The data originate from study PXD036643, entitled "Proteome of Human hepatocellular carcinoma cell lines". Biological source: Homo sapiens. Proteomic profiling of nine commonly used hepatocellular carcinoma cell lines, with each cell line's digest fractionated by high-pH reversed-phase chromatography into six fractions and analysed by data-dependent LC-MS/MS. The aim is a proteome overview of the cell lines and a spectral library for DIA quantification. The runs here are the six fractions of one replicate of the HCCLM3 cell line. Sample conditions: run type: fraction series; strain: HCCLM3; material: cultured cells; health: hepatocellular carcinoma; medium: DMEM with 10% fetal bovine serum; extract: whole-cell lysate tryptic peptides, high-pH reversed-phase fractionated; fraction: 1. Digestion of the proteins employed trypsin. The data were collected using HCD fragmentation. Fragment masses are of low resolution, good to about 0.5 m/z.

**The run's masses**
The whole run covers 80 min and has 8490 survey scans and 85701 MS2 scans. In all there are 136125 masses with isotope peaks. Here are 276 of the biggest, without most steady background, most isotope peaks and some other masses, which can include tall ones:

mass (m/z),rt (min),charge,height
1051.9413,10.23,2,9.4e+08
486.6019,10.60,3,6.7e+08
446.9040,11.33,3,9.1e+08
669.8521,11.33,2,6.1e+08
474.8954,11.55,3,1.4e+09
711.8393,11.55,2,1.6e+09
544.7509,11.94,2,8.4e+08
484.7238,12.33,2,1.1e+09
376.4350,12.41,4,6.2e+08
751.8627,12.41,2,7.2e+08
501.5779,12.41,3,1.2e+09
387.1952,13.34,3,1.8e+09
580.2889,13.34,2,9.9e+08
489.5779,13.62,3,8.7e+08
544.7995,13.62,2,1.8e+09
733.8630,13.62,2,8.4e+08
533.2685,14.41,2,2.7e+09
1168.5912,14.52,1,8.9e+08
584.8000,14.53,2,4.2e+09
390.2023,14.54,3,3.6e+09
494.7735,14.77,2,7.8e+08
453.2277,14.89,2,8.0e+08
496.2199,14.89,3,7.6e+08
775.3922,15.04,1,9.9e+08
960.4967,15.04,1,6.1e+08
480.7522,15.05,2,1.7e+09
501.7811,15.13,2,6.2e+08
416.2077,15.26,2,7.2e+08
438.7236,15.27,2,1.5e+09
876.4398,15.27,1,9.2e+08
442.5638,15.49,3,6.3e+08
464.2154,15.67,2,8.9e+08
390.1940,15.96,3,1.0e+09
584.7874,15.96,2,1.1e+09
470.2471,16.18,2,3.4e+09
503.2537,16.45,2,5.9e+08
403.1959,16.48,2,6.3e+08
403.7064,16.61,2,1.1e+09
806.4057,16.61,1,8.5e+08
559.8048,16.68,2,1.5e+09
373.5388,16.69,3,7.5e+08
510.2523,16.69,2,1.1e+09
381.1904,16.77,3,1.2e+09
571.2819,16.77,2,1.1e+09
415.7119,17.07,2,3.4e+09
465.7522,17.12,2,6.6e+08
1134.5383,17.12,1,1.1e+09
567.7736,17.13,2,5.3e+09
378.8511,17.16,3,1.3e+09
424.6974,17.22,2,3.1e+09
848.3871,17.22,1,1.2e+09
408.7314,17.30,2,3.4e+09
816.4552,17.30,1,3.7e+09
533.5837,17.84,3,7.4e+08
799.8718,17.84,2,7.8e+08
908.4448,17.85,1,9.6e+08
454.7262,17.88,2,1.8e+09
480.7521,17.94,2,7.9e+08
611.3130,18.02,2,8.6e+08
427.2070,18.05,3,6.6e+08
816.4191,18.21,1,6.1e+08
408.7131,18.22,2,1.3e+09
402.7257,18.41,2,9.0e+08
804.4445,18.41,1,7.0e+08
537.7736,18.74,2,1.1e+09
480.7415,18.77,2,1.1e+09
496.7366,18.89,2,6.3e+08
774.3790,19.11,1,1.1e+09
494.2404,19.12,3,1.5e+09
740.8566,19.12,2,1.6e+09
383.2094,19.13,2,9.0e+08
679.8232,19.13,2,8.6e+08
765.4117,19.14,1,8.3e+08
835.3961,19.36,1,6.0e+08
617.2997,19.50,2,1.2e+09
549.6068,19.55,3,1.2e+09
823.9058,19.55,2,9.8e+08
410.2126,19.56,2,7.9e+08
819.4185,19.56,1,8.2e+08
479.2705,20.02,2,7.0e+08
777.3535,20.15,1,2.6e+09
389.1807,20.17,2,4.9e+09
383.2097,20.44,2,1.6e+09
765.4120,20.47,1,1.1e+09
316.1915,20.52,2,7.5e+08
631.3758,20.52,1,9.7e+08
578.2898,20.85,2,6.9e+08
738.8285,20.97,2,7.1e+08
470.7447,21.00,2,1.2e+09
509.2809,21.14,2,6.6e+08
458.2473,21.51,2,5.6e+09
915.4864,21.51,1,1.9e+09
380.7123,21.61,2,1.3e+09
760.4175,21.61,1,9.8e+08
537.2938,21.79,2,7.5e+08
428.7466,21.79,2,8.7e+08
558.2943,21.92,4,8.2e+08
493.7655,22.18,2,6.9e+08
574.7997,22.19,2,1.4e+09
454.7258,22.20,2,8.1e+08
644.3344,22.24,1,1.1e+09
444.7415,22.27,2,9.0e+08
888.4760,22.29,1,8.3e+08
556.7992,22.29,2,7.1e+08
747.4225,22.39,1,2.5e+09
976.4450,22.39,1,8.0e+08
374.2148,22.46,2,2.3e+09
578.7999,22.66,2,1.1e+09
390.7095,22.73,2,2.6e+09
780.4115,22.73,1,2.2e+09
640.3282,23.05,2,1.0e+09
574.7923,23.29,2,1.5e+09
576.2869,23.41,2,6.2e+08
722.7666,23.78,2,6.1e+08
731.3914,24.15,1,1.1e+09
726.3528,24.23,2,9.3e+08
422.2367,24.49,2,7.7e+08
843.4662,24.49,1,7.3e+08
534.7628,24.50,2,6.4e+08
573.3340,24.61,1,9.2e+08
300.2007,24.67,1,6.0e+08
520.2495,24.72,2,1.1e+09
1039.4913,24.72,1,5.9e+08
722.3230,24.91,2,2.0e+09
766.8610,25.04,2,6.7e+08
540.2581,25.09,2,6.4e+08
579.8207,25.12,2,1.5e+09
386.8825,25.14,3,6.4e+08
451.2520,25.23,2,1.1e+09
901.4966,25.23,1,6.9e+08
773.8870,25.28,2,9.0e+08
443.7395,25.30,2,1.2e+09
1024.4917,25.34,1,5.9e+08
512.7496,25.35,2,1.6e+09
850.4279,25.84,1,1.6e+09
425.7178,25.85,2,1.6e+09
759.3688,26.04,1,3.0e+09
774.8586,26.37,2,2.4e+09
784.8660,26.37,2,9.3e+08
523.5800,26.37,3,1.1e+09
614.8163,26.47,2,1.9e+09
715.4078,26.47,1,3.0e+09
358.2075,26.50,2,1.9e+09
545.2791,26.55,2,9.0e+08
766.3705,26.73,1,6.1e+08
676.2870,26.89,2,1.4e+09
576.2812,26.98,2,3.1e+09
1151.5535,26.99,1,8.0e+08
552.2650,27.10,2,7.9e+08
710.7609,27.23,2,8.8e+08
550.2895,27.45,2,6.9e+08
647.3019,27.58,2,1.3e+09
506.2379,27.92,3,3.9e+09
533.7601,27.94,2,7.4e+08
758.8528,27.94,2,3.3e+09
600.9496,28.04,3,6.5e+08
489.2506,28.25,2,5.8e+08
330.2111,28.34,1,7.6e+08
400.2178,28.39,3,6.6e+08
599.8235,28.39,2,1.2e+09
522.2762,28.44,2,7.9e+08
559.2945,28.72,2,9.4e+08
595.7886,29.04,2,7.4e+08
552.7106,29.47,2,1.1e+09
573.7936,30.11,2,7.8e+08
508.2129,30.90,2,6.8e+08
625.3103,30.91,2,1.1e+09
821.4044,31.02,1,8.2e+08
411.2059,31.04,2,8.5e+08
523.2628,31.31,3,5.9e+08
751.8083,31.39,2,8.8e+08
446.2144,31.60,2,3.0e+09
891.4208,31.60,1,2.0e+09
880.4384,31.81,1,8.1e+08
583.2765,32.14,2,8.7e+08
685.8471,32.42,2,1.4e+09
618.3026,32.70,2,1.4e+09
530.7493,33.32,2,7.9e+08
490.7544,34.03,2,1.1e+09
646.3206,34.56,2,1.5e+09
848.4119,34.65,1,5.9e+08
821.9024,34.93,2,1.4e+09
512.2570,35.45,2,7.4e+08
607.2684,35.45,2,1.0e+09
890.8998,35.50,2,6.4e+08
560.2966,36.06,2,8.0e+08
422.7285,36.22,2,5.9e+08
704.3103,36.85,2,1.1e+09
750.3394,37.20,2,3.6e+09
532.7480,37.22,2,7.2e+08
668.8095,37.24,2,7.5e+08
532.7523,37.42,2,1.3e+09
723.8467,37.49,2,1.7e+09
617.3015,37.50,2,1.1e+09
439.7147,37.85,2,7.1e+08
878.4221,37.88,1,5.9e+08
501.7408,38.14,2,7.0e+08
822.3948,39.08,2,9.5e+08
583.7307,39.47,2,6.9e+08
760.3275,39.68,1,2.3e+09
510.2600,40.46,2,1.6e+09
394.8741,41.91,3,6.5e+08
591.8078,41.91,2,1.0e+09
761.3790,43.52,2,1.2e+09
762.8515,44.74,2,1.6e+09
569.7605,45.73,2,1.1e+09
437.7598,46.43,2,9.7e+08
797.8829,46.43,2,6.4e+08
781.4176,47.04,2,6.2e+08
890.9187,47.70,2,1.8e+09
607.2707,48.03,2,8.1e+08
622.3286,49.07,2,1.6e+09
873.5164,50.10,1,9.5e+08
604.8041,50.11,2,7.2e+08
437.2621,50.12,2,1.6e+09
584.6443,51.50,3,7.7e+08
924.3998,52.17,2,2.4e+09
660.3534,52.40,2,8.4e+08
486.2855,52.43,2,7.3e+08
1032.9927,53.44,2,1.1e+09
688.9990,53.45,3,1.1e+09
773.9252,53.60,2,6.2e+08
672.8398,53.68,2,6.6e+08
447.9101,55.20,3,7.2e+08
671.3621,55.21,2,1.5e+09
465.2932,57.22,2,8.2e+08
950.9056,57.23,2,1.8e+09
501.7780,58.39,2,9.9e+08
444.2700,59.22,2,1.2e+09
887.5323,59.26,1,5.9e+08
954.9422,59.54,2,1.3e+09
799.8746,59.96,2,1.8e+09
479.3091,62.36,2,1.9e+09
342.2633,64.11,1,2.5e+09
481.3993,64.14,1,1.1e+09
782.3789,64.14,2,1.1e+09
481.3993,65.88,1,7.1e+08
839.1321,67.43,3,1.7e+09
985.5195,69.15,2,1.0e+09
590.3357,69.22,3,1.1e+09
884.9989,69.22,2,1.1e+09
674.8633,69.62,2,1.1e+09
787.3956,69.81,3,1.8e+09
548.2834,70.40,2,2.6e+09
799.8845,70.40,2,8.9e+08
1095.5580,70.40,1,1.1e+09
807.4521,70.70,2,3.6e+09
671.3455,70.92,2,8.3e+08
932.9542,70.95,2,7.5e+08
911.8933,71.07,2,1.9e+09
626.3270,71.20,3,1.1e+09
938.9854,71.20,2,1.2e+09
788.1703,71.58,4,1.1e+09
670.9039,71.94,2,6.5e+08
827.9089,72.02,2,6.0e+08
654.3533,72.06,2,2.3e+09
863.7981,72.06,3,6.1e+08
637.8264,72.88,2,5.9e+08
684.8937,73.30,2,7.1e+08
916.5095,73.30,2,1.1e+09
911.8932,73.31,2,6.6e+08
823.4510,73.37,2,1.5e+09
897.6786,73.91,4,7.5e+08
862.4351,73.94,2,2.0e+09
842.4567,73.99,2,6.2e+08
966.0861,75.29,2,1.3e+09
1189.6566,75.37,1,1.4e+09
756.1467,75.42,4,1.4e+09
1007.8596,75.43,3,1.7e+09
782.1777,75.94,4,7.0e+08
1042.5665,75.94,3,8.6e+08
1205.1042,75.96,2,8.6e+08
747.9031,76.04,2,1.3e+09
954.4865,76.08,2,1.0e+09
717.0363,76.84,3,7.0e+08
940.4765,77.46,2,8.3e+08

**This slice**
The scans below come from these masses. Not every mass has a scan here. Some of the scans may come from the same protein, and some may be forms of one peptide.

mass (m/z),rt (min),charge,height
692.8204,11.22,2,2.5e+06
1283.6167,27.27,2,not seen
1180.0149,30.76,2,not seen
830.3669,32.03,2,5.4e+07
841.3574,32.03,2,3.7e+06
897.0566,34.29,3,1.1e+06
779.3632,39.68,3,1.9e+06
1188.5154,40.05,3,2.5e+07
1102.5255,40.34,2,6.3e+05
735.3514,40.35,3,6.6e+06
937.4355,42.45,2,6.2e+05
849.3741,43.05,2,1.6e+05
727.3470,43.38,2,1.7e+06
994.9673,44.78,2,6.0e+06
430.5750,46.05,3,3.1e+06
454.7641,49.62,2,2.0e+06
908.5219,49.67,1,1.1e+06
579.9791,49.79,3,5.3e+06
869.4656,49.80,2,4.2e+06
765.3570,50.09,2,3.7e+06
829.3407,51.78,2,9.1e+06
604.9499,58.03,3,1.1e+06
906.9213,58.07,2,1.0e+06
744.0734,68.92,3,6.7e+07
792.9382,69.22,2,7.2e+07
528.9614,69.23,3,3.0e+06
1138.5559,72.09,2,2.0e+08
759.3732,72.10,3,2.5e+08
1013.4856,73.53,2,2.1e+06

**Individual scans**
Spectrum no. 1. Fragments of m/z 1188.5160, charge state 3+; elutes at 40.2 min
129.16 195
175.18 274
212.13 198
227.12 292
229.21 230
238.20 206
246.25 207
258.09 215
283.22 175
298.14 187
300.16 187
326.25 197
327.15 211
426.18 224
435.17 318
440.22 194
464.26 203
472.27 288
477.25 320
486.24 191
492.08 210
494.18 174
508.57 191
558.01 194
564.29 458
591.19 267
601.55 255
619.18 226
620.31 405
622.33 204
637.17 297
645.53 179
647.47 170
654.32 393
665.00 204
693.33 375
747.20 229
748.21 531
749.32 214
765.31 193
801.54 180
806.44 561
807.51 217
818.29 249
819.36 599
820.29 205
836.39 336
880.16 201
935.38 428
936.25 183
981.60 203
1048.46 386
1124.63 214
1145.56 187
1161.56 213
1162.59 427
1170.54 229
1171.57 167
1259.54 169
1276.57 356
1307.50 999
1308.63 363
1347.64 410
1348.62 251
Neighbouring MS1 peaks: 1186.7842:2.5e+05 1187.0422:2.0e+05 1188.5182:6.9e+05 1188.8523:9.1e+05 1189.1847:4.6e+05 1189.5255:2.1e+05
Peak identities: y1 +R (175.18) | y3 +ME (435.17) | y4 +E (564.29) | y5 +E (693.33) | y6 +L (806.44) | y7 +E (935.38) | y8 +L (1048.46) | y9 +N (1162.59) | y10 +N (1276.57) | y11 +A (1347.64) | b2 +QE (258.09) | b6 (637.17) | b7 +Q (765.31) | b8 +A (836.39) | b11 +PNN (1161.56) | b3-NH3 (298.14) | b6-H2O (619.18) | b6-NH3 (620.31) | b8-H2O (818.29) | b8-NH3 (819.36) | y10-NH3 or y22++ (1259.54) | y6 13C (807.51) | b8-NH3 13C (820.29) | y7 13C (936.25) | y11 13C (1348.62)
Sequence: QEGGHQQAPNNNAEVNNDGQNANNLELEEMER, probability 99%
Protein: Homocysteine-responsive endoplasmic reticulum-resident ubiquitin-like domain member 2 protein (HERPUD2, Q9BSE4)

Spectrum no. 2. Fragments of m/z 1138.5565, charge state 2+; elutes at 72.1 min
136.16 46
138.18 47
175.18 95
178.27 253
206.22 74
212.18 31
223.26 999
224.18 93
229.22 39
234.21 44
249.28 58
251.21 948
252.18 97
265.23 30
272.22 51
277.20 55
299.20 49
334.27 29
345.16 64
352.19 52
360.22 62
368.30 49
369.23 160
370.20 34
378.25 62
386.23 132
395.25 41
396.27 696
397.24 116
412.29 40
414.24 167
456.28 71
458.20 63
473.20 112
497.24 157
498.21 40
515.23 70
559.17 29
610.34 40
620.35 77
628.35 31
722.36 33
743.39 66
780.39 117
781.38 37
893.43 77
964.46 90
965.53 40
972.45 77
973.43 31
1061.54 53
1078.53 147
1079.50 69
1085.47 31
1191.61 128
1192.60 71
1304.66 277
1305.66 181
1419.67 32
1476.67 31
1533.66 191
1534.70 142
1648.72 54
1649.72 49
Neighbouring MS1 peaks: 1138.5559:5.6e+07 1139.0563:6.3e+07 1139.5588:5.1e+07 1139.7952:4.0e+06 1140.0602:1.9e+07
Peak identities: y1 +R (175.18) | y4 +SPN (473.20) | y5 +F (620.35) | y6 +C(cam) (780.39) | y7 +L (893.43) | y8 +A (964.46) | y9 +N (1078.53) | y10 +I (1191.61) | y11 +I (1304.66) | y12 +D (1419.67) | y13 +G (1476.67) | y14 +G (1533.66) | y15 +D (1648.72) | b2 +HL (251.21) | b3 +Y (414.24) | b4 +T (515.23) | b5 +L (628.35) | b6 +D (743.39) | b9 +GGD (972.45) | b10 +I (1085.47) | y2-NH3 (272.22) | y3-H2O (368.30) | y3-NH3 (369.23) | y4-NH3 (456.28) | y9-NH3 (1061.54) | b3-H2O (396.27) | b4-H2O (497.24) | b5-H2O (610.34) | a2 (223.26) | y3 or a3 (386.23) | imm(Y) (136.16) | y3-NH3 13C (370.20) | b3-H2O 13C (397.24) | y6 13C (781.38) | y8 13C (965.53) | b9 13C (973.43) | y9 13C (1079.50) | y10 13C (1192.60) | y11 13C (1305.66) | y14 13C (1534.70) | y15 13C (1649.72)
Sequence: HLYTLDGGDIINALC(cam)FSPNR, probability 99%
Protein: Small ribosomal subunit protein RACK1 (RACK1, P63244)

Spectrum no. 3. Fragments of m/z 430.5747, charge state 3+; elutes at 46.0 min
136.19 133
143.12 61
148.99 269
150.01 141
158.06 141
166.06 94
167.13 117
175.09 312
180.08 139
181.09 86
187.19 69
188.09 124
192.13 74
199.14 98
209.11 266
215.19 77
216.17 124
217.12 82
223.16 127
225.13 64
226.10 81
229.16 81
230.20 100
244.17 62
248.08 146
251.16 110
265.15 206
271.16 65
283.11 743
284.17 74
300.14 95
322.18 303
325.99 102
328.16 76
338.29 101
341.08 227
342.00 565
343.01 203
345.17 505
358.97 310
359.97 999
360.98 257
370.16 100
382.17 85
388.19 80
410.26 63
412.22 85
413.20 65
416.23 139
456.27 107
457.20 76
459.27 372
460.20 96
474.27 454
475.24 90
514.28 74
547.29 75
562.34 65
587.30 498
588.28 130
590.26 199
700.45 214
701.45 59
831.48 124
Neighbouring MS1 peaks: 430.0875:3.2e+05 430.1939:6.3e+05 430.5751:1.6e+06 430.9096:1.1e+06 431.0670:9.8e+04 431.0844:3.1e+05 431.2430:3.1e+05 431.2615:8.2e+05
Peak identities: y1 +R (175.09) | y3 +GL (345.17) | y4 +E (474.27) | y5 +L (587.30) | y6 +L (700.45) | y7 +M (831.48) | y7++ (416.23) | b2 +AH (209.11) | b3 +I (322.18) | b4 +H (459.27) | b4++ (230.20) | b5 +M (590.26) | y1-NH3 (158.06) | y2-NH3 (271.16) | y3-NH3 (328.16) | y4-H2O (456.27) | b4 13C (460.20) | y4 13C (475.24) | y5 13C (588.28) | y6 13C (701.45)
Sequence: AHIHMLLEGLR, probability 99%
Protein: Protein UXT (UXT, Q9UBK9)

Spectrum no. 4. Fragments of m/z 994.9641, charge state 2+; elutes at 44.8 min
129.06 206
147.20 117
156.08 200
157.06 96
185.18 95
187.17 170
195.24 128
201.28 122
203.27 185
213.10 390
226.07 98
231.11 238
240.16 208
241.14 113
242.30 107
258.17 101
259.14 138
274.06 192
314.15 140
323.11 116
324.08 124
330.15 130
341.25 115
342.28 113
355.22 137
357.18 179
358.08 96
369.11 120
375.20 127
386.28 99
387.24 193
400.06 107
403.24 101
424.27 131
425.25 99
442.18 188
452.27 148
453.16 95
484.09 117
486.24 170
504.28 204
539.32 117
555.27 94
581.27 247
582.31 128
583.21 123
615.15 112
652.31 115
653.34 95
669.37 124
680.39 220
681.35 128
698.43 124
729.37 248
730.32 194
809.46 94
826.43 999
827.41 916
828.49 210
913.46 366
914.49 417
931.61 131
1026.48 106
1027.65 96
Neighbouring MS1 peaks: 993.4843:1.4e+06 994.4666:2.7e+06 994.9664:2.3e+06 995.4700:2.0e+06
Peak identities: y1 +K (147.20) | y6 (729.37) | y7 +P (826.43) | y8 +S (913.46) | y9 +I (1026.48) | b2 +TE (231.11) | y1-H2O (129.06) | b2-H2O (213.10) | b6-H2O (615.15) | b4-H2O or y3-H2O (357.18) | b4 or y3 (375.20) | y4-H2O or b5-H2O (486.24) | y4 or b5 (504.28)
Sequence: TESGEETDLISPPQEEVK as its M+1 isotope, probability 75% or TESGEETDLISPPQ(deam)EEVK, probability 10%
Protein: Trans-Golgi network integral membrane protein 2 (TGOLN2, O43493)

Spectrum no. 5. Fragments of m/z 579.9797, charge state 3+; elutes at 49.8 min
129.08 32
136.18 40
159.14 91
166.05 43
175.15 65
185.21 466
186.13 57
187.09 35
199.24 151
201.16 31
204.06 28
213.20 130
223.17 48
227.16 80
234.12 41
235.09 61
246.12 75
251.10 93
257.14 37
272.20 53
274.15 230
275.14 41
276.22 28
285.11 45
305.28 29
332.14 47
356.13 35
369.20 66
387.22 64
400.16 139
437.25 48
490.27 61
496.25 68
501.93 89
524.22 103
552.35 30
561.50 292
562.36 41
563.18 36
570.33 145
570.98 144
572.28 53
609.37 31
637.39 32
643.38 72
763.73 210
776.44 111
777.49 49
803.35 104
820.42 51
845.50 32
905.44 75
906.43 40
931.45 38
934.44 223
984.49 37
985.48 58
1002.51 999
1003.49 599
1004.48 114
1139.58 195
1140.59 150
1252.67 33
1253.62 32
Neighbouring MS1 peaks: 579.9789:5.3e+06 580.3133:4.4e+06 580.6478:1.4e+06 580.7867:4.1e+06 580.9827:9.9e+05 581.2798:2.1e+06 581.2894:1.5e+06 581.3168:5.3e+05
Peak identities: y1 +R (175.15) | y4 +TIT (490.27) | y7 +SQA (776.44) | y8 +E (905.44) | y9 +P (1002.51) | y9++ (501.93) | y10 +H (1139.58) | y10++ (570.33) | y11 +I (1252.67) | y13++ +SW (763.73) | b2 +VL (213.20) | y9-H2O (984.49) | y9-NH3 (985.48) | a2 (185.21) | a3 (272.20) | y10-H2O++ or y5 (561.50) | imm(W) (159.14) | y7 13C (777.49) | y8 13C (906.43) | y9 13C (1003.49) | y10 13C (1140.59) | y11 13C (1253.62)
Sequence: VLSWIHPESQATITR, probability 99%
Protein: Phosphatidylinositol-3-phosphate phosphatase MTMR1 (MTMR1, Q13613) (or a close relative)

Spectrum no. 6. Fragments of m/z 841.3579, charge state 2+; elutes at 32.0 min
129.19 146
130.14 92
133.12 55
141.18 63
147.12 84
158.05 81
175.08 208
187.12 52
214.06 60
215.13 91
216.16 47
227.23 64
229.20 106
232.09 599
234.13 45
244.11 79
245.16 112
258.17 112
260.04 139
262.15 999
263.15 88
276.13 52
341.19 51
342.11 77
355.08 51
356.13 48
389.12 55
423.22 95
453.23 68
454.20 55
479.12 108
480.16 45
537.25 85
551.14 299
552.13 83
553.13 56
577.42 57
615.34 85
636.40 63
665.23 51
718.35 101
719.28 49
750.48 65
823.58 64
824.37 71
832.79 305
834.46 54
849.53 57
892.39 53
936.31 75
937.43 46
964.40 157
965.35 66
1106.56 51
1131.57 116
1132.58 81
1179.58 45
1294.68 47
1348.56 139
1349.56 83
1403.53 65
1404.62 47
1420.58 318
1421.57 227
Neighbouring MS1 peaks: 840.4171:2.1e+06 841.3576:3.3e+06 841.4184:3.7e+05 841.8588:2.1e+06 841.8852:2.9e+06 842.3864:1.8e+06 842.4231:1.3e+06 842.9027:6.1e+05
Peak identities: y1 +R (175.08) | y2 +S (262.15) | y7 (718.35) | y11 (1131.57) | b4 (229.20) | b7 +GQD(na) (551.14) | b8 +N (665.23) | b11 +GLE (964.40) | b16 (1420.58) | y1-NH3 (158.05) | y2-H2O (244.11) | y2-NH3 (245.16) | b16-NH3 (1403.53) | a5 (258.17) | a11 (936.31) | a13 (1106.56) | p-H2O++ (832.79) | b7 13C (552.13) | y7 13C (719.28) | b11 13C (965.35) | y11 13C (1132.58) | b16-NH3 13C (1404.62) | b16 13C (1421.57)
Sequence: GGGGGQDNGLEGLGNDSR, carrying a sodium ion in place of a proton (+21.982 Da) at an undetermined site, probability 40%
Protein: U1 small nuclear ribonucleoprotein 70 kDa (SNRNP70, P08621), if the peptide is right

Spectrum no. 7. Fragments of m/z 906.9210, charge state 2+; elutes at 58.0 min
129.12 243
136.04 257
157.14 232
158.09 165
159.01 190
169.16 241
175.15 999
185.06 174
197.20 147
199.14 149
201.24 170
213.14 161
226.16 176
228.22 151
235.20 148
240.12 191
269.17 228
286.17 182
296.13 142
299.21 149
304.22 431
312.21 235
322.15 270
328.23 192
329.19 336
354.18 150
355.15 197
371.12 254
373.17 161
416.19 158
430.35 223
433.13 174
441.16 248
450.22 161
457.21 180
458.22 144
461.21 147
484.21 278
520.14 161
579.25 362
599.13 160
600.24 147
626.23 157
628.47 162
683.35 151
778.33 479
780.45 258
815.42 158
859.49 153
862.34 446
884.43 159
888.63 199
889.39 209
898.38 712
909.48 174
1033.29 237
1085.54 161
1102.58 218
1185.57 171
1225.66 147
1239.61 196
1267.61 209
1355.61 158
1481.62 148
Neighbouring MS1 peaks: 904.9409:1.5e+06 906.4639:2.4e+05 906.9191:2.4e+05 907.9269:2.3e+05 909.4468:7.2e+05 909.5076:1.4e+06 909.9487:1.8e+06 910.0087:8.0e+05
Peak identities: y1 +R (175.15) | y2 +E (304.22) | y3 +E (433.13) | y6 +SFI (780.45) | y7 +E (909.48) | y9 +FE (1185.57) | y11 +GI (1355.61) | b3 +RGD (329.19) | b4 +E (458.22) | b6 +GI (628.47) | b11 (1267.61) | y1-H2O (157.14) | y2-H2O (286.17) | y3-NH3 (416.19) | b2-NH3 (197.20) | b3-NH3 (312.21) | b4-NH3 (441.16) | b10-H2O (1102.58) | a1 (129.12) | a11 (1239.61) | p-H2O++ (898.38)
Sequence: RGDEGIFEESFIEER, probability 99%
Protein: Sorting nexin-12 (SNX12, Q9UMY4)

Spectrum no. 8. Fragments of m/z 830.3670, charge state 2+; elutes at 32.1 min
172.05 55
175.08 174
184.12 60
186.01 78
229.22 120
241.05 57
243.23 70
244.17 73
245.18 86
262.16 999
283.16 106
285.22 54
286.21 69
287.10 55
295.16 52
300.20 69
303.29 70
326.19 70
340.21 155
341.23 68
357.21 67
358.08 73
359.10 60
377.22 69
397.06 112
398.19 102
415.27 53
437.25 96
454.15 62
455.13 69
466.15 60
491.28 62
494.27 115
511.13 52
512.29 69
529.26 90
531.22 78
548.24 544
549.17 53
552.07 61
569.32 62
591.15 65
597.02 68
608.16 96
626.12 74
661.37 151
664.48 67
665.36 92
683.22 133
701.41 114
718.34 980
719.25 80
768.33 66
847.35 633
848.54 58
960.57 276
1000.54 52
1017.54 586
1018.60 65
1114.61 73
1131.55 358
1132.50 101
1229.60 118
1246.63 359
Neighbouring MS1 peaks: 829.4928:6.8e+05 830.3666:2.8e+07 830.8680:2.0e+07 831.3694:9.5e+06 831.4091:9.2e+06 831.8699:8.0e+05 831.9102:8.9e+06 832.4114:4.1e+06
Peak identities: y1 +R (175.08) | y2 +S (262.16) | y3 +D (377.22) | y4 +N (491.28) | y5 +G (548.24) | y6 +L (661.37) | y7 +G (718.34) | y8 +E (847.35) | y9 +L (960.57) | y10 +G (1017.54) | y11 +N (1131.55) | y12 +D (1246.63) | b3 +GGG (172.05) | b4 +G (229.22) | b5 +G (286.21) | b7 +QD (529.26) | y2-H2O (244.17) | y2-NH3 (245.18) | y5-NH3 (531.22) | y7-NH3 (701.41) | y10-NH3 (1000.54) | y11-NH3 (1114.61) | y12-NH3 (1229.60) | b6-NH3 (397.06) | b7-H2O (511.13) | b7-NH3 (512.29) | b8-NH3 (626.12) | b9-NH3 (683.22) | y5 13C (549.17) | y7 13C (719.25) | y8 13C (848.54) | y10 13C (1018.60) | y11 13C (1132.50)
Sequence: GGGGGQDNGLEGLGNDSR, probability 99%
Protein: U1 small nuclear ribonucleoprotein 70 kDa (SNRNP70, P08621)

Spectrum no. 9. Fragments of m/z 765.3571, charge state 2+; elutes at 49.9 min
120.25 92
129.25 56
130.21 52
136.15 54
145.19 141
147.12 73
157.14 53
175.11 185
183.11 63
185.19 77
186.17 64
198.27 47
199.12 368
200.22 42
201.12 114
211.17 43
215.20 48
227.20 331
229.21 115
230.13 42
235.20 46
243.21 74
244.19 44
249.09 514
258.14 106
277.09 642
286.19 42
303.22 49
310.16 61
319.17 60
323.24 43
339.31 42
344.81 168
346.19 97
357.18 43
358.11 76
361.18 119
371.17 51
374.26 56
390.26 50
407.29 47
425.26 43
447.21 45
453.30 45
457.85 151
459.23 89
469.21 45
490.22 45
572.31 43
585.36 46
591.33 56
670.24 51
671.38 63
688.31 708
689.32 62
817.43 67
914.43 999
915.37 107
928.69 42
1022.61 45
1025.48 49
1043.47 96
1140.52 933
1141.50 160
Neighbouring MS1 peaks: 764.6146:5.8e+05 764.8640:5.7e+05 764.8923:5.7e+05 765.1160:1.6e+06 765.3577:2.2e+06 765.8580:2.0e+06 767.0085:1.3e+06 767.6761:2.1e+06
Peak identities: y1 +R (175.11) | y3 +AD (361.18) | y4 +E (490.22) | y5 +T (591.33) | y6 +P (688.31) | y6++ (344.81) | y7 +E (817.43) | y8 +P (914.43) | y8++ (457.85) | y9 +E (1043.47) | y10 +P (1140.52) | b2 +FE (277.09) | b3 +I (390.26) | y1-H2O (157.14) | y6-H2O (670.24) | y6-NH3 (671.38) | y9-H2O (1025.48) | b4-H2O (469.21) | b9-H2O (1022.61) | a2 (249.09) | a4 (459.23) | y6 13C (689.32) | y8 13C (915.37) | y10 13C (1141.50)
Sequence: FEIPEPEPTEADR, probability 99%
Protein: Son of sevenless homolog 1 (SOS1, Q07889)

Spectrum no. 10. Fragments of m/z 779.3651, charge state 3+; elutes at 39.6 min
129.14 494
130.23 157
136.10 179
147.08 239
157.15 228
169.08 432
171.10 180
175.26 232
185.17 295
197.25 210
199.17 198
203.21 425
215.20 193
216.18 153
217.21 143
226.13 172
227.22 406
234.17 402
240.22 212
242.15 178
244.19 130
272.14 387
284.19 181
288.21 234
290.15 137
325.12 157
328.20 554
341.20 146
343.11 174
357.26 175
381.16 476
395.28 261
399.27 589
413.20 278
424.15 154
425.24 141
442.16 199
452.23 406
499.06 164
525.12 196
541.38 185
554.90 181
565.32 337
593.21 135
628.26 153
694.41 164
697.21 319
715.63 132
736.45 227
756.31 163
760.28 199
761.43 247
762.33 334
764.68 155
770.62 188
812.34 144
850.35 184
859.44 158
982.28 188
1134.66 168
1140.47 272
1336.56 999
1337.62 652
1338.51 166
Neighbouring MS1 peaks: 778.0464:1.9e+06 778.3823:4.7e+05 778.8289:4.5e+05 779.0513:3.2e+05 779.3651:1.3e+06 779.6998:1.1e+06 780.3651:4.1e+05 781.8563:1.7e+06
Peak identities: y2 +SP (203.21) | y7 (697.21) | y8 +D (812.34) | y10 +AV (982.28) | y12 +SA (1140.47) | y14 +PV (1336.56) | b2 +VG (157.15) | b3 +D (272.14) | y2-H2O (185.17) | b4-H2O (341.20) | b5-H2O (442.16) | a2 (129.14) | a3 (244.19) | y14 13C (1337.62)
Sequence: VGDSTPVSEKPVSAAVDANASESP + a sodium ion in place of a proton (+21.982 Da) (site open), probability 40%
Protein: Golgi reassembly-stacking protein 2 (GORASP2, Q9H8Y8), if the peptide is right

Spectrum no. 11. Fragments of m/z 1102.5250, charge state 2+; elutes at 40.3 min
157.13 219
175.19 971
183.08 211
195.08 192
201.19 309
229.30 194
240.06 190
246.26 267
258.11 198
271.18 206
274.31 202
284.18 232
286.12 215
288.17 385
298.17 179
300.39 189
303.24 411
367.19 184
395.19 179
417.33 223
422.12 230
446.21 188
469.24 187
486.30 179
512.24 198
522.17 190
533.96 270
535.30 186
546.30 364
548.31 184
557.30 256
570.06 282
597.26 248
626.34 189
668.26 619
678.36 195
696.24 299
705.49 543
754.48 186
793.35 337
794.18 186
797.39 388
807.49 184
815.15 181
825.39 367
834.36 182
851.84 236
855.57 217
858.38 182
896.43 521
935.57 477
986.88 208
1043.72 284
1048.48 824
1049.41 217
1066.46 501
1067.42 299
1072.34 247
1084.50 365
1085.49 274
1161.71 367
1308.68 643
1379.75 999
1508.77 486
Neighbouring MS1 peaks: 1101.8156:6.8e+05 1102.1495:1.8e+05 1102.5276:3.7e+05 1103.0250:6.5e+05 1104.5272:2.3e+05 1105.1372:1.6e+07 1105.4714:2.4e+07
Peak identities: y1 +R (175.19) | y2 +K (303.24) | y6 (705.49) | y7 +E (834.36) | y8 +T (935.57) | y9 +L (1048.48) | y10 +L (1161.71) | y11 +F (1308.68) | y12 +A (1379.75) | y13 +E (1508.77) | b2 +VE (229.30) | b3 +G (286.12) | b7 (696.24) | b8 +E (825.39) | b9 +A (896.43) | y1-H2O (157.13) | b7-H2O (678.36) | b8-H2O (807.49) | a2 (201.19) | a3 (258.11) | a8 (797.39) | y9 13C (1049.41)
Sequence: VEGTDGHEAFLLTEGSEEKR, probability 99%
Protein: Mitofusin-2 (MFN2, O95140)

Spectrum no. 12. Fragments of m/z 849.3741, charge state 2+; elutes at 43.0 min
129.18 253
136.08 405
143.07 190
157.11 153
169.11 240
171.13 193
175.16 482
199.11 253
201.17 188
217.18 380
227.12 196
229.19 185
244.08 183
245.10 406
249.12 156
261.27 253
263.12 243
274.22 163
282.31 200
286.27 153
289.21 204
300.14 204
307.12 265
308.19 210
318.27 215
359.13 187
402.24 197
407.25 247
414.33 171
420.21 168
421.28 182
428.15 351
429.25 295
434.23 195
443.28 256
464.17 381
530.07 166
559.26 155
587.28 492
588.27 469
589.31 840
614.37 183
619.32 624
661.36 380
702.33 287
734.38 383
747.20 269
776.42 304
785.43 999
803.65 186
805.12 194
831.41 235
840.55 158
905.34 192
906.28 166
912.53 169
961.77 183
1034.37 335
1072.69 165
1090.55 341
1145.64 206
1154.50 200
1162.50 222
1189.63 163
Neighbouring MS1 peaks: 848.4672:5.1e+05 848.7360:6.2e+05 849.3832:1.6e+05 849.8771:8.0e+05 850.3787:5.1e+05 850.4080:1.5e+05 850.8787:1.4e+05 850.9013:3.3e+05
Peak identities: y1 +R (175.16) | y2 +V (274.22) | y3 +C(cam) (434.23) | y5 +LN (661.36) | y6 +D (776.42) | y8 +EE (1034.37) | y9 +Q (1162.50) | b2 +GL (171.13) | b3 +D (286.27) | y1-H2O (157.11) | a2 (143.07) | y7 or b8-NH3 (905.34) | p-H2O++ (840.55) | imm(Y) (136.08)
Sequence: GLDSYQEEDLNC(cam)VR, probability 99%
Protein: Isoform 3 of Kinesin-like protein KIF13A (KIF13A, Q9H1H9-3)

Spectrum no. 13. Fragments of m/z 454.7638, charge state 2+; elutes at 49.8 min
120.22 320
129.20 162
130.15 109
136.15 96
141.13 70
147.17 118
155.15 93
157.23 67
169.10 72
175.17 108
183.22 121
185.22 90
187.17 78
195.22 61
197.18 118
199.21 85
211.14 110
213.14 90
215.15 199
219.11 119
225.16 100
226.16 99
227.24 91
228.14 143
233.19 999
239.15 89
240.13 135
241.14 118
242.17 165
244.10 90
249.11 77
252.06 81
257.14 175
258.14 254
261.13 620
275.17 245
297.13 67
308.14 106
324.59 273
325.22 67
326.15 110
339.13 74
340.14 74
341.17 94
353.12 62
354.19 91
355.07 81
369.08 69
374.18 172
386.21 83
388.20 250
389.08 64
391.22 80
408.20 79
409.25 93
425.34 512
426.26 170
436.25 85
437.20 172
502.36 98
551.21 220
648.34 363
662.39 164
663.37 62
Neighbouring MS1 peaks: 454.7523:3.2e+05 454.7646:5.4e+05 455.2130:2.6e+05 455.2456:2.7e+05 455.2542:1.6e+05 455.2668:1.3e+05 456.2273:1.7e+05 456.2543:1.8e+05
Peak identities: y1 +K (147.17) | y2 +Q (275.17) | y3 +I (388.20) | y4 +Y (551.21) | y5 +P (648.34) | b2 +LF (261.13) | y2-H2O (257.14) | y2-NH3 (258.14) | a2 (233.19) | imm(F) (120.22) | imm(Y) (136.15) | y3 13C (389.08)
Sequence: LFPYIQK, probability 90%
Protein: HEAT repeat-containing protein 1 (HEATR1, Q9H583)

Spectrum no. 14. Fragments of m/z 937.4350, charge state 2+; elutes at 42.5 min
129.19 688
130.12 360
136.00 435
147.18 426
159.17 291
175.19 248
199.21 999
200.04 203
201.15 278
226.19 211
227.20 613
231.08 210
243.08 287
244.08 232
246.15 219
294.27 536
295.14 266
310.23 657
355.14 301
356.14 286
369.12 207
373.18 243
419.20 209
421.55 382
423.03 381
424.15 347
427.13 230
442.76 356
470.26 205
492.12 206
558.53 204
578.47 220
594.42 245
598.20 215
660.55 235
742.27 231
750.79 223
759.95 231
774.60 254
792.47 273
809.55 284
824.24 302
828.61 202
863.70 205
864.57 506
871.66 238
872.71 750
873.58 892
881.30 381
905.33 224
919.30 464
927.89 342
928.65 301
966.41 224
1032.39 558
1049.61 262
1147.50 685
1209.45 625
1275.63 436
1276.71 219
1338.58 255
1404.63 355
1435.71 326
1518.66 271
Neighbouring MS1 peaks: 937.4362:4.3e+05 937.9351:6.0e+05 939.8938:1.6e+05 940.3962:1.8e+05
Peak identities: -
Sequence: no reliable match

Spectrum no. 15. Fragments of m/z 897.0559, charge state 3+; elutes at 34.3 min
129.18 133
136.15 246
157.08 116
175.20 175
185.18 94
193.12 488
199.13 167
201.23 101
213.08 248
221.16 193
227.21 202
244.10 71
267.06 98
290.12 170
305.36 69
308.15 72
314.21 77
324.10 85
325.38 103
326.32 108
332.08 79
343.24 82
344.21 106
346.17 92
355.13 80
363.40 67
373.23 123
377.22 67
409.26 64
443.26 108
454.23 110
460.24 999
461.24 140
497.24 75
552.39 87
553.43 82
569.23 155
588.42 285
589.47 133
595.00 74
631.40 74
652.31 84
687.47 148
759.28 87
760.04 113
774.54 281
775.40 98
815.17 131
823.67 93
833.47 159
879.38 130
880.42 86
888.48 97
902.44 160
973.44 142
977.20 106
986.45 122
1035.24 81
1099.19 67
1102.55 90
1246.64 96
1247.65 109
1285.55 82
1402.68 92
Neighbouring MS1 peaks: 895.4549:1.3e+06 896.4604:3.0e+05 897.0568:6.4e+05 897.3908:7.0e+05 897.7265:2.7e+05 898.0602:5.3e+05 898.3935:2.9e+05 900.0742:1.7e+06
Peak identities: y6 (652.31) | y7++ +G (355.13) | y15++ (815.17) | b6 (759.28) | b10++ (588.42) | b13++ +EVD (760.04) | b14++ +M(ox) (833.47) | a1 or y1-H2O (129.18) | imm(Y) (136.15)
Sequence: RGIRIYGDEDEVDM(ox)LSDGCGSEEK, probability 50% or ESSGSGVEEDHEC(cam)VYC(cam)YRVNRR as its M+1 isotope, probability 10%
Protein: UBX domain-containing protein 11 (UBXN11, Q5T124), if the peptide is right

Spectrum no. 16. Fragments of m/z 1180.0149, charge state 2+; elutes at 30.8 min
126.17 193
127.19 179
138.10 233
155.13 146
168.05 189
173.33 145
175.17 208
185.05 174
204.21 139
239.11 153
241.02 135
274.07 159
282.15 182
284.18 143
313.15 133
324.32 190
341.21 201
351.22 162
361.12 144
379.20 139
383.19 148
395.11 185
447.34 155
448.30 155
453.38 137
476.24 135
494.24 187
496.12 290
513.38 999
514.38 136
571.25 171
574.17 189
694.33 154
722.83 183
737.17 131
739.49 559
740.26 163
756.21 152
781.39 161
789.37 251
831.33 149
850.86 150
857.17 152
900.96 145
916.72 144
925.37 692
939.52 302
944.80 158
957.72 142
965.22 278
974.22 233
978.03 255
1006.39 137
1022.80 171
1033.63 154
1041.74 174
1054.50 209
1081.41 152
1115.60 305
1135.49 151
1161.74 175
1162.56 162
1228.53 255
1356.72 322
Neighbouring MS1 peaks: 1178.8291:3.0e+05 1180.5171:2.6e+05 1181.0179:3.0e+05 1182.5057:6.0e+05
Peak identities: y1 +R (175.17) | y5 (513.38) | y7 +PE (739.49) | y9 +AE (939.52) | y10 +D (1054.50) | y12 +SS (1228.53) | y14 +GA (1356.72) | y19++ (925.37) | y20++ +P (974.22) | y21++ +P (1022.80) | y23++ +EG (1115.60) | y5 13C (514.38)
Sequence: EEGPPPPSPDGASSDAEPEPPSGR, probability 90%
Protein: Structural maintenance of chromosomes protein 4 (SMC4, Q9NTJ3)

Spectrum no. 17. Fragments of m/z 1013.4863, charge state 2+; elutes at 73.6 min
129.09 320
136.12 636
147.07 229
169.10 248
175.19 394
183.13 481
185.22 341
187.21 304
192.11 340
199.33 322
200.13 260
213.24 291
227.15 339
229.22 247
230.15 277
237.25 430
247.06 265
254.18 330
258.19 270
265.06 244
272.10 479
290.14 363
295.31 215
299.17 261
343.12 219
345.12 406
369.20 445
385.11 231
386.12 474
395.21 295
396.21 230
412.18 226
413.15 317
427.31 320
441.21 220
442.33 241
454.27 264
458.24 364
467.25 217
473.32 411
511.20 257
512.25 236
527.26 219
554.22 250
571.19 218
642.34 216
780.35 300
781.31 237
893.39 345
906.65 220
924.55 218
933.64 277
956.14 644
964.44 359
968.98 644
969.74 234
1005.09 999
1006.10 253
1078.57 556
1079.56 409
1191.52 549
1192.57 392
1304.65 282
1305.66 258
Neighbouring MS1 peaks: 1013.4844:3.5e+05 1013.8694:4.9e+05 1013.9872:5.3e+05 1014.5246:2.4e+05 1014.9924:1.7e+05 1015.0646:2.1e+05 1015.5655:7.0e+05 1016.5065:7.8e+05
Relative to scan 2, this peptide measures about 250.14 Da lighter. Shared peaks include that scan's y1, y4, y6, y7, y8, y9, y10 and y11. Shifted by that mass: that scan's b4 to 265.06 (b2 here).
Peak identities: y1 +R (175.19) | y3 +PN (386.12) | y4 +S (473.32) | y6 +C(cam)F (780.35) | y7 +L (893.39) | y8 +A (964.44) | y9 +N (1078.57) | y10 +I (1191.52) | y11 +I (1304.65) | b2 +YT (265.06) | b2-H2O (247.06) | a2 (237.25) | y9 13C (1079.56) | y10 13C (1192.57) | y11 13C (1305.66)
Sequence: YTLDGGDIINALC(cam)FSPNR, probability 99%
Protein: Small ribosomal subunit protein RACK1 (RACK1, P63244)

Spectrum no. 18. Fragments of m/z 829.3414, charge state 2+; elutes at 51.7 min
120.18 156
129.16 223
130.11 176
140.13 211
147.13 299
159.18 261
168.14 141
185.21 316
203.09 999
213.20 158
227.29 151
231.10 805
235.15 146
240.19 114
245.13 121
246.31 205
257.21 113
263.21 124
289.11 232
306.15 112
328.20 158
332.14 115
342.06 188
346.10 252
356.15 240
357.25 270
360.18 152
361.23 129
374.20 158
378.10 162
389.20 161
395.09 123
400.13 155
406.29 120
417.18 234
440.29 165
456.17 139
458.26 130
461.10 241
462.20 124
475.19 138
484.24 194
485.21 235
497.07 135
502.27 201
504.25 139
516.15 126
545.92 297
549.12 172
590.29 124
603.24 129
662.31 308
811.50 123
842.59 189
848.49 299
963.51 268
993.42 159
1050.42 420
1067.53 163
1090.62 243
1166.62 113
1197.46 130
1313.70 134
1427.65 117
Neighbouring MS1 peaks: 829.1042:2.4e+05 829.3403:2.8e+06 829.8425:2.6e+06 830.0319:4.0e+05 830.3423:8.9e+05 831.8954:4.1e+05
Peak identities: y1 +K (147.13) | y4 +NVD (475.19) | y5 +Q (603.24) | b2 +TE (231.10) | b5 +NGN (516.15) | y1-H2O (129.16) | y2-NH3 (245.13) | y4-NH3 (458.26) | b2-H2O (213.20) | b3-NH3 (328.20) | a2 (203.09) | a4 (374.20) | imm(F) (120.18)
Sequence: TENGNM(ox)FEDQNVDK as its M+1 isotope, probability 60% or TEN(deam)GNM(ox)FEDQNVDK, probability 20%
Protein: Ankyrin repeat domain-containing protein 36A (ANKRD36, A6QL64)

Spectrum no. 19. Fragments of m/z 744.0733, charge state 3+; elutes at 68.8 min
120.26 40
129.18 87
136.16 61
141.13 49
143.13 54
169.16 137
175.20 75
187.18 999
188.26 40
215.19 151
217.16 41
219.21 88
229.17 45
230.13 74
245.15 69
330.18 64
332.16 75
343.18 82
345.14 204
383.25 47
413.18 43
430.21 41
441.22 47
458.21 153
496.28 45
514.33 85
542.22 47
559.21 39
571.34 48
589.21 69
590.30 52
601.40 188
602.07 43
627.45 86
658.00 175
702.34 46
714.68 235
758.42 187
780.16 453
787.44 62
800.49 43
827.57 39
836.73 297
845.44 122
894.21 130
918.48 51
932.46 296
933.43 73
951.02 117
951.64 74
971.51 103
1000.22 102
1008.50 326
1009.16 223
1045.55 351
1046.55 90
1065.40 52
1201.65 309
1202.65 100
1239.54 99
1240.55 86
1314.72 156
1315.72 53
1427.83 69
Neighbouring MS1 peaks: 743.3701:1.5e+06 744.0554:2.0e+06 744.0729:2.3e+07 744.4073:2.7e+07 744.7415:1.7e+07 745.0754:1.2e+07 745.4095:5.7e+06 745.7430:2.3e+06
Peak identities: y1 +R (175.20) | y4 +EIP (514.33) | y5 +S (601.40) | y7 +AD (787.44) | y8 +M (918.48) | y12+++ (458.21) | b7 (758.42) | y4-H2O (496.28) | b2-H2O (229.17) | a2 (219.21)
Sequence: FVEGLIVTLSPRMADSEIPR, probability 25%

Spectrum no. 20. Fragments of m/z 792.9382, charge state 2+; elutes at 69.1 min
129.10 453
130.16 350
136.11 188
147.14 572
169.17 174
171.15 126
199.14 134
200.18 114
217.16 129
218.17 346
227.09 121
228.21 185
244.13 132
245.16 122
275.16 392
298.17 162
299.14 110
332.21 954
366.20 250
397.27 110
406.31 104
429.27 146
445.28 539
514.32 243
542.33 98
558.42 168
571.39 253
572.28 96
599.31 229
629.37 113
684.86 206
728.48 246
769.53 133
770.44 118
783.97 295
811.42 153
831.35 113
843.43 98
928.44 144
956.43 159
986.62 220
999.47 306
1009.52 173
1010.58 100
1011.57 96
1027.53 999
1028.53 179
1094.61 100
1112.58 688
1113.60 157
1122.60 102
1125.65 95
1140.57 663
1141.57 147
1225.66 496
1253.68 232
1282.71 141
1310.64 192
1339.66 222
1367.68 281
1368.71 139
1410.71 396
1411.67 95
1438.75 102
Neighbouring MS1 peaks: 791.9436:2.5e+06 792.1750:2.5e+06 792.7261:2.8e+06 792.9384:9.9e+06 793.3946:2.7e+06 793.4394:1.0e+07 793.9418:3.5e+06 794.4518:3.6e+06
Peak identities: y1 +K (147.14) | y2 +K (275.16) | y3 +G (332.21) | b8 (811.42) | b8++ (406.31) | b10 +SI (1011.57) | b11 +N (1125.65) | b13 +GA (1253.68) | b14 +G (1310.64) | b15 +K (1438.75) | y1-H2O (129.10) | y14-H2O (1367.68) | b4-H2O (366.20) | a6 (599.31) | a14 (1282.71) | p-H2O++ (783.97)
Sequence: KAPSDQLASINGAGKK, probability 99%
Protein: Single-minded homolog 1 (SIM1, P81133)

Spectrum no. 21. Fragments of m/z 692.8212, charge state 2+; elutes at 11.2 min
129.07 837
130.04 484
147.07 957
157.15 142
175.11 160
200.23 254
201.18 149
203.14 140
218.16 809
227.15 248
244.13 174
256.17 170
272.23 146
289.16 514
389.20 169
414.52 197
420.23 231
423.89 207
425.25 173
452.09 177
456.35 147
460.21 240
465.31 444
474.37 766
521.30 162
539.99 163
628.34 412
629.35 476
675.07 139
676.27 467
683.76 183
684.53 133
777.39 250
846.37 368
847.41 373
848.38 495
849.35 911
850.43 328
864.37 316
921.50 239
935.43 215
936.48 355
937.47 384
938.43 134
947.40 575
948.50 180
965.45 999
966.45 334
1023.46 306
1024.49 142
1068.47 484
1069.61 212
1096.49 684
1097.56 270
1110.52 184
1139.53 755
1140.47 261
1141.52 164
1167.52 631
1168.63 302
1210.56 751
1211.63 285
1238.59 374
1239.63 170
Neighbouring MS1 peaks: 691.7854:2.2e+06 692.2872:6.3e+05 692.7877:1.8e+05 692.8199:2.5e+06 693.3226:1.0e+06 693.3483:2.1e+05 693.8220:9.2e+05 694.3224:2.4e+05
Peak identities: y1 +K (147.07) | y2 +A (218.16) | y3 +A (289.16) | y4 +M (420.23) | y5 +T (521.30) | y11 (1141.52) | b2 +SR (244.13) | b4 +SE (460.21) | b6 +SE (676.27) | b7 +T (777.39) | b7++ (389.20) | b8 +S (864.37) | b9 +T (965.45) | b10 +M (1096.49) | b11 +A (1167.52) | b12 +A (1238.59) | y1-H2O (129.07) | y2-H2O (200.23) | y3-NH3 (272.23) | b2-NH3 (227.15) | b8-H2O (846.37) | b8-NH3 (847.41) | b9-H2O (947.40) | p-H2O++ (683.76) | b9-H2O 13C (948.50) | b9 13C (966.45) | b10 13C (1097.56) | b11 13C (1168.63) | b12 13C (1239.63)
Sequence: SRSESETSTMAAK, probability 99%
Protein: Protein ARK2N (ARK2N, Q96B23)

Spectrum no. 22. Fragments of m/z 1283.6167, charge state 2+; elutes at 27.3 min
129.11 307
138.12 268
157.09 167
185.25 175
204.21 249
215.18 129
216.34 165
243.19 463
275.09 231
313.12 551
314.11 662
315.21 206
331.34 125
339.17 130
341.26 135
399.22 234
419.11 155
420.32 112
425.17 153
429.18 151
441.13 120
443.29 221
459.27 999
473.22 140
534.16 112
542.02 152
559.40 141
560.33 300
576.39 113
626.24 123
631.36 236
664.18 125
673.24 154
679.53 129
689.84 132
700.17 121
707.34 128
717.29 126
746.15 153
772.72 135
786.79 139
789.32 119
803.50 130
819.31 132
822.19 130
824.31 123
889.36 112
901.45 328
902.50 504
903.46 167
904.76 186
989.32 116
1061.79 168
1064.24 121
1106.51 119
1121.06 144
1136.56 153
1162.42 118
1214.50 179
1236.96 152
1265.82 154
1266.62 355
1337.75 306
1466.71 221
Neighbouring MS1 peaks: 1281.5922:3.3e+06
Peak identities: y2 +KK (275.09) | y4 +PS (459.27) | y5 +T (560.33) | y6 +A (631.36) | y8 +SA (789.32) | y14 (1337.75) | y15 +E (1466.71) | b2 +LE (243.19) | b3 +A (314.11) | b17++ (889.36) | y1-H2O (129.11) | a2 (215.18) | a4 (399.22)
Sequence: LEAIEDDSVKETDSSSASAATPSKK, probability 90%
Protein: Ubiquitin carboxyl-terminal hydrolase 14 (USP14, P54578)

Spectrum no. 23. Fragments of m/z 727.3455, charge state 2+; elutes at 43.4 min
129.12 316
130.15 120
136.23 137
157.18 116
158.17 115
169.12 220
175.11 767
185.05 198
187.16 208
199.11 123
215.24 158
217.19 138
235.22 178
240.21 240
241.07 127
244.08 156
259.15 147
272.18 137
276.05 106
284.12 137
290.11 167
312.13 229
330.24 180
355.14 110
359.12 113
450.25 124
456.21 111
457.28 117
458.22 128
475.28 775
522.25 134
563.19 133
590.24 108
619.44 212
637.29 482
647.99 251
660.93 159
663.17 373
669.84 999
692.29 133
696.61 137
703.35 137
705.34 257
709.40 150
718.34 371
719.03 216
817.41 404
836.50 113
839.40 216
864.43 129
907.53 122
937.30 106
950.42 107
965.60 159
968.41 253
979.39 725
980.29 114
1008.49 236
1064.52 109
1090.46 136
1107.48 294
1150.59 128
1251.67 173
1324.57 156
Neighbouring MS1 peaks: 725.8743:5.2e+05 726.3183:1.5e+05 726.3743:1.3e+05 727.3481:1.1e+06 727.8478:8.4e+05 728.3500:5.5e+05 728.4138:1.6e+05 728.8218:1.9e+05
Peak identities: y1 +R (175.11) | y2 +T (276.05) | y4 +QA (475.28) | y5 +D (590.24) | y6 +L (703.35) | y7 +N (817.41) | y11++ (619.44) | y12++ +T (669.84) | b2 +DT (217.19) | b3 +L (330.24) | b6 +VAD(na) (637.29) | b8 +NL (864.43) | b9 +D (979.39) | b10 +Q (1107.48) | y1-H2O (157.18) | y2-NH3 (259.15) | y4-H2O (457.28) | y4-NH3 (458.22) | b2-H2O (199.11) | b3-H2O (312.13) | b10-NH3 (1090.46) | p-H2O++ (718.34) | b9 13C (980.29)
Sequence: DTLVADNLDQATR plus a sodium ion in place of a proton (+21.982 Da), site not determined, probability 90%
Protein: Structural maintenance of chromosomes protein 4 (SMC4, Q9NTJ3)

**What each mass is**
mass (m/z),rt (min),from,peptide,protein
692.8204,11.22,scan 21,SRSESETSTMAAK,ARK2N
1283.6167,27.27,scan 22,LEAIEDDSVKETDSSSASAATPSKK,USP14
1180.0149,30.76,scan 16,EEGPPPPSPDGASSDAEPEPPSGR,SMC4
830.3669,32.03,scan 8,GGGGGQDNGLEGLGNDSR,SNRNP70
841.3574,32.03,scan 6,GGGGGQDNGLEGLGNDSR with a sodium ion in place of a proton (+21.982 Da); the site is not settled (only a guess),"SNRNP70, if the peptide is right"
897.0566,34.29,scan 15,RGIRIYGDEDEVDM(ox)LSDGCGSEEK (uncertain),"UBXN11, if the peptide is right"
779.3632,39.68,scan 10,VGDSTPVSEKPVSAAVDANASESP with a sodium ion in place of a proton (+21.982 Da) (unlocalised) (only a guess),"GORASP2, if the peptide is right"
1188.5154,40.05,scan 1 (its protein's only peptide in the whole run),QEGGHQQAPNNNAEVNNDGQNANNLELEEMER,HERPUD2 (rests on one peptide)
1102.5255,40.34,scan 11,VEGTDGHEAFLLTEGSEEKR,MFN2
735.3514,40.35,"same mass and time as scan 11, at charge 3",VEGTDGHEAFLLTEGSEEKR,MFN2
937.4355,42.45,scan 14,unlabelled,-
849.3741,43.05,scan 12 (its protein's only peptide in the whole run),GLDSYQEEDLNC(cam)VR,KIF13A (rests on one peptide)
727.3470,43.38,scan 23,DTLVADNLDQATR with a sodium ion in place of a proton (+21.982 Da); the site is not settled,SMC4
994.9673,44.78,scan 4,TESGEETDLISPPQEEVK as its M+1 isotope (uncertain),TGOLN2
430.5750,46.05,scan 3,AHIHMLLEGLR,UXT
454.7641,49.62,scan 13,LFPYIQK,HEATR1
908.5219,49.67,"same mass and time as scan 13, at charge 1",LFPYIQK,HEATR1
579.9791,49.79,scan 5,VLSWIHPESQATITR,MTMR1 (or a close relative)
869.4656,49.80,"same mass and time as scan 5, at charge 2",VLSWIHPESQATITR,MTMR1 (or a close relative)
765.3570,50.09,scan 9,FEIPEPEPTEADR,SOS1
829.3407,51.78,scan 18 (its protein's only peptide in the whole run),TENGNM(ox)FEDQNVDK as its M+1 isotope (uncertain),ANKRD36 (rests on one peptide)
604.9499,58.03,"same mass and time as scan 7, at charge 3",RGDEGIFEESFIEER,SNX12
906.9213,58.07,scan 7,RGDEGIFEESFIEER,SNX12
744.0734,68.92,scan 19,FVEGLIVTLSPRMADSEIPR (only a guess),-
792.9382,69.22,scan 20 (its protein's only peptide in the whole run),KAPSDQLASINGAGKK,SIM1 (rests on one peptide)
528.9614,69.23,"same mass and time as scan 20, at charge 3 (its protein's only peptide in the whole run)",KAPSDQLASINGAGKK,SIM1 (rests on one peptide)
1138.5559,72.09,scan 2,HLYTLDGGDIINALC(cam)FSPNR,RACK1
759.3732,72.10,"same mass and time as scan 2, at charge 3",HLYTLDGGDIINALC(cam)FSPNR,RACK1
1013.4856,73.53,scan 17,YTLDGGDIINALC(cam)FSPNR,RACK1

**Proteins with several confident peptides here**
- Scans 2 and 17: 2 peptides of Small ribosomal subunit protein RACK1 (RACK1, P63244). These scans cover residues 226-245 of its 317 residues.
- Scans 16 and 23: 2 peptides of Structural maintenance of chromosomes protein 4 (SMC4, Q9NTJ3). These scans cover residues 15-38 and 714-726 of its 1288 residues.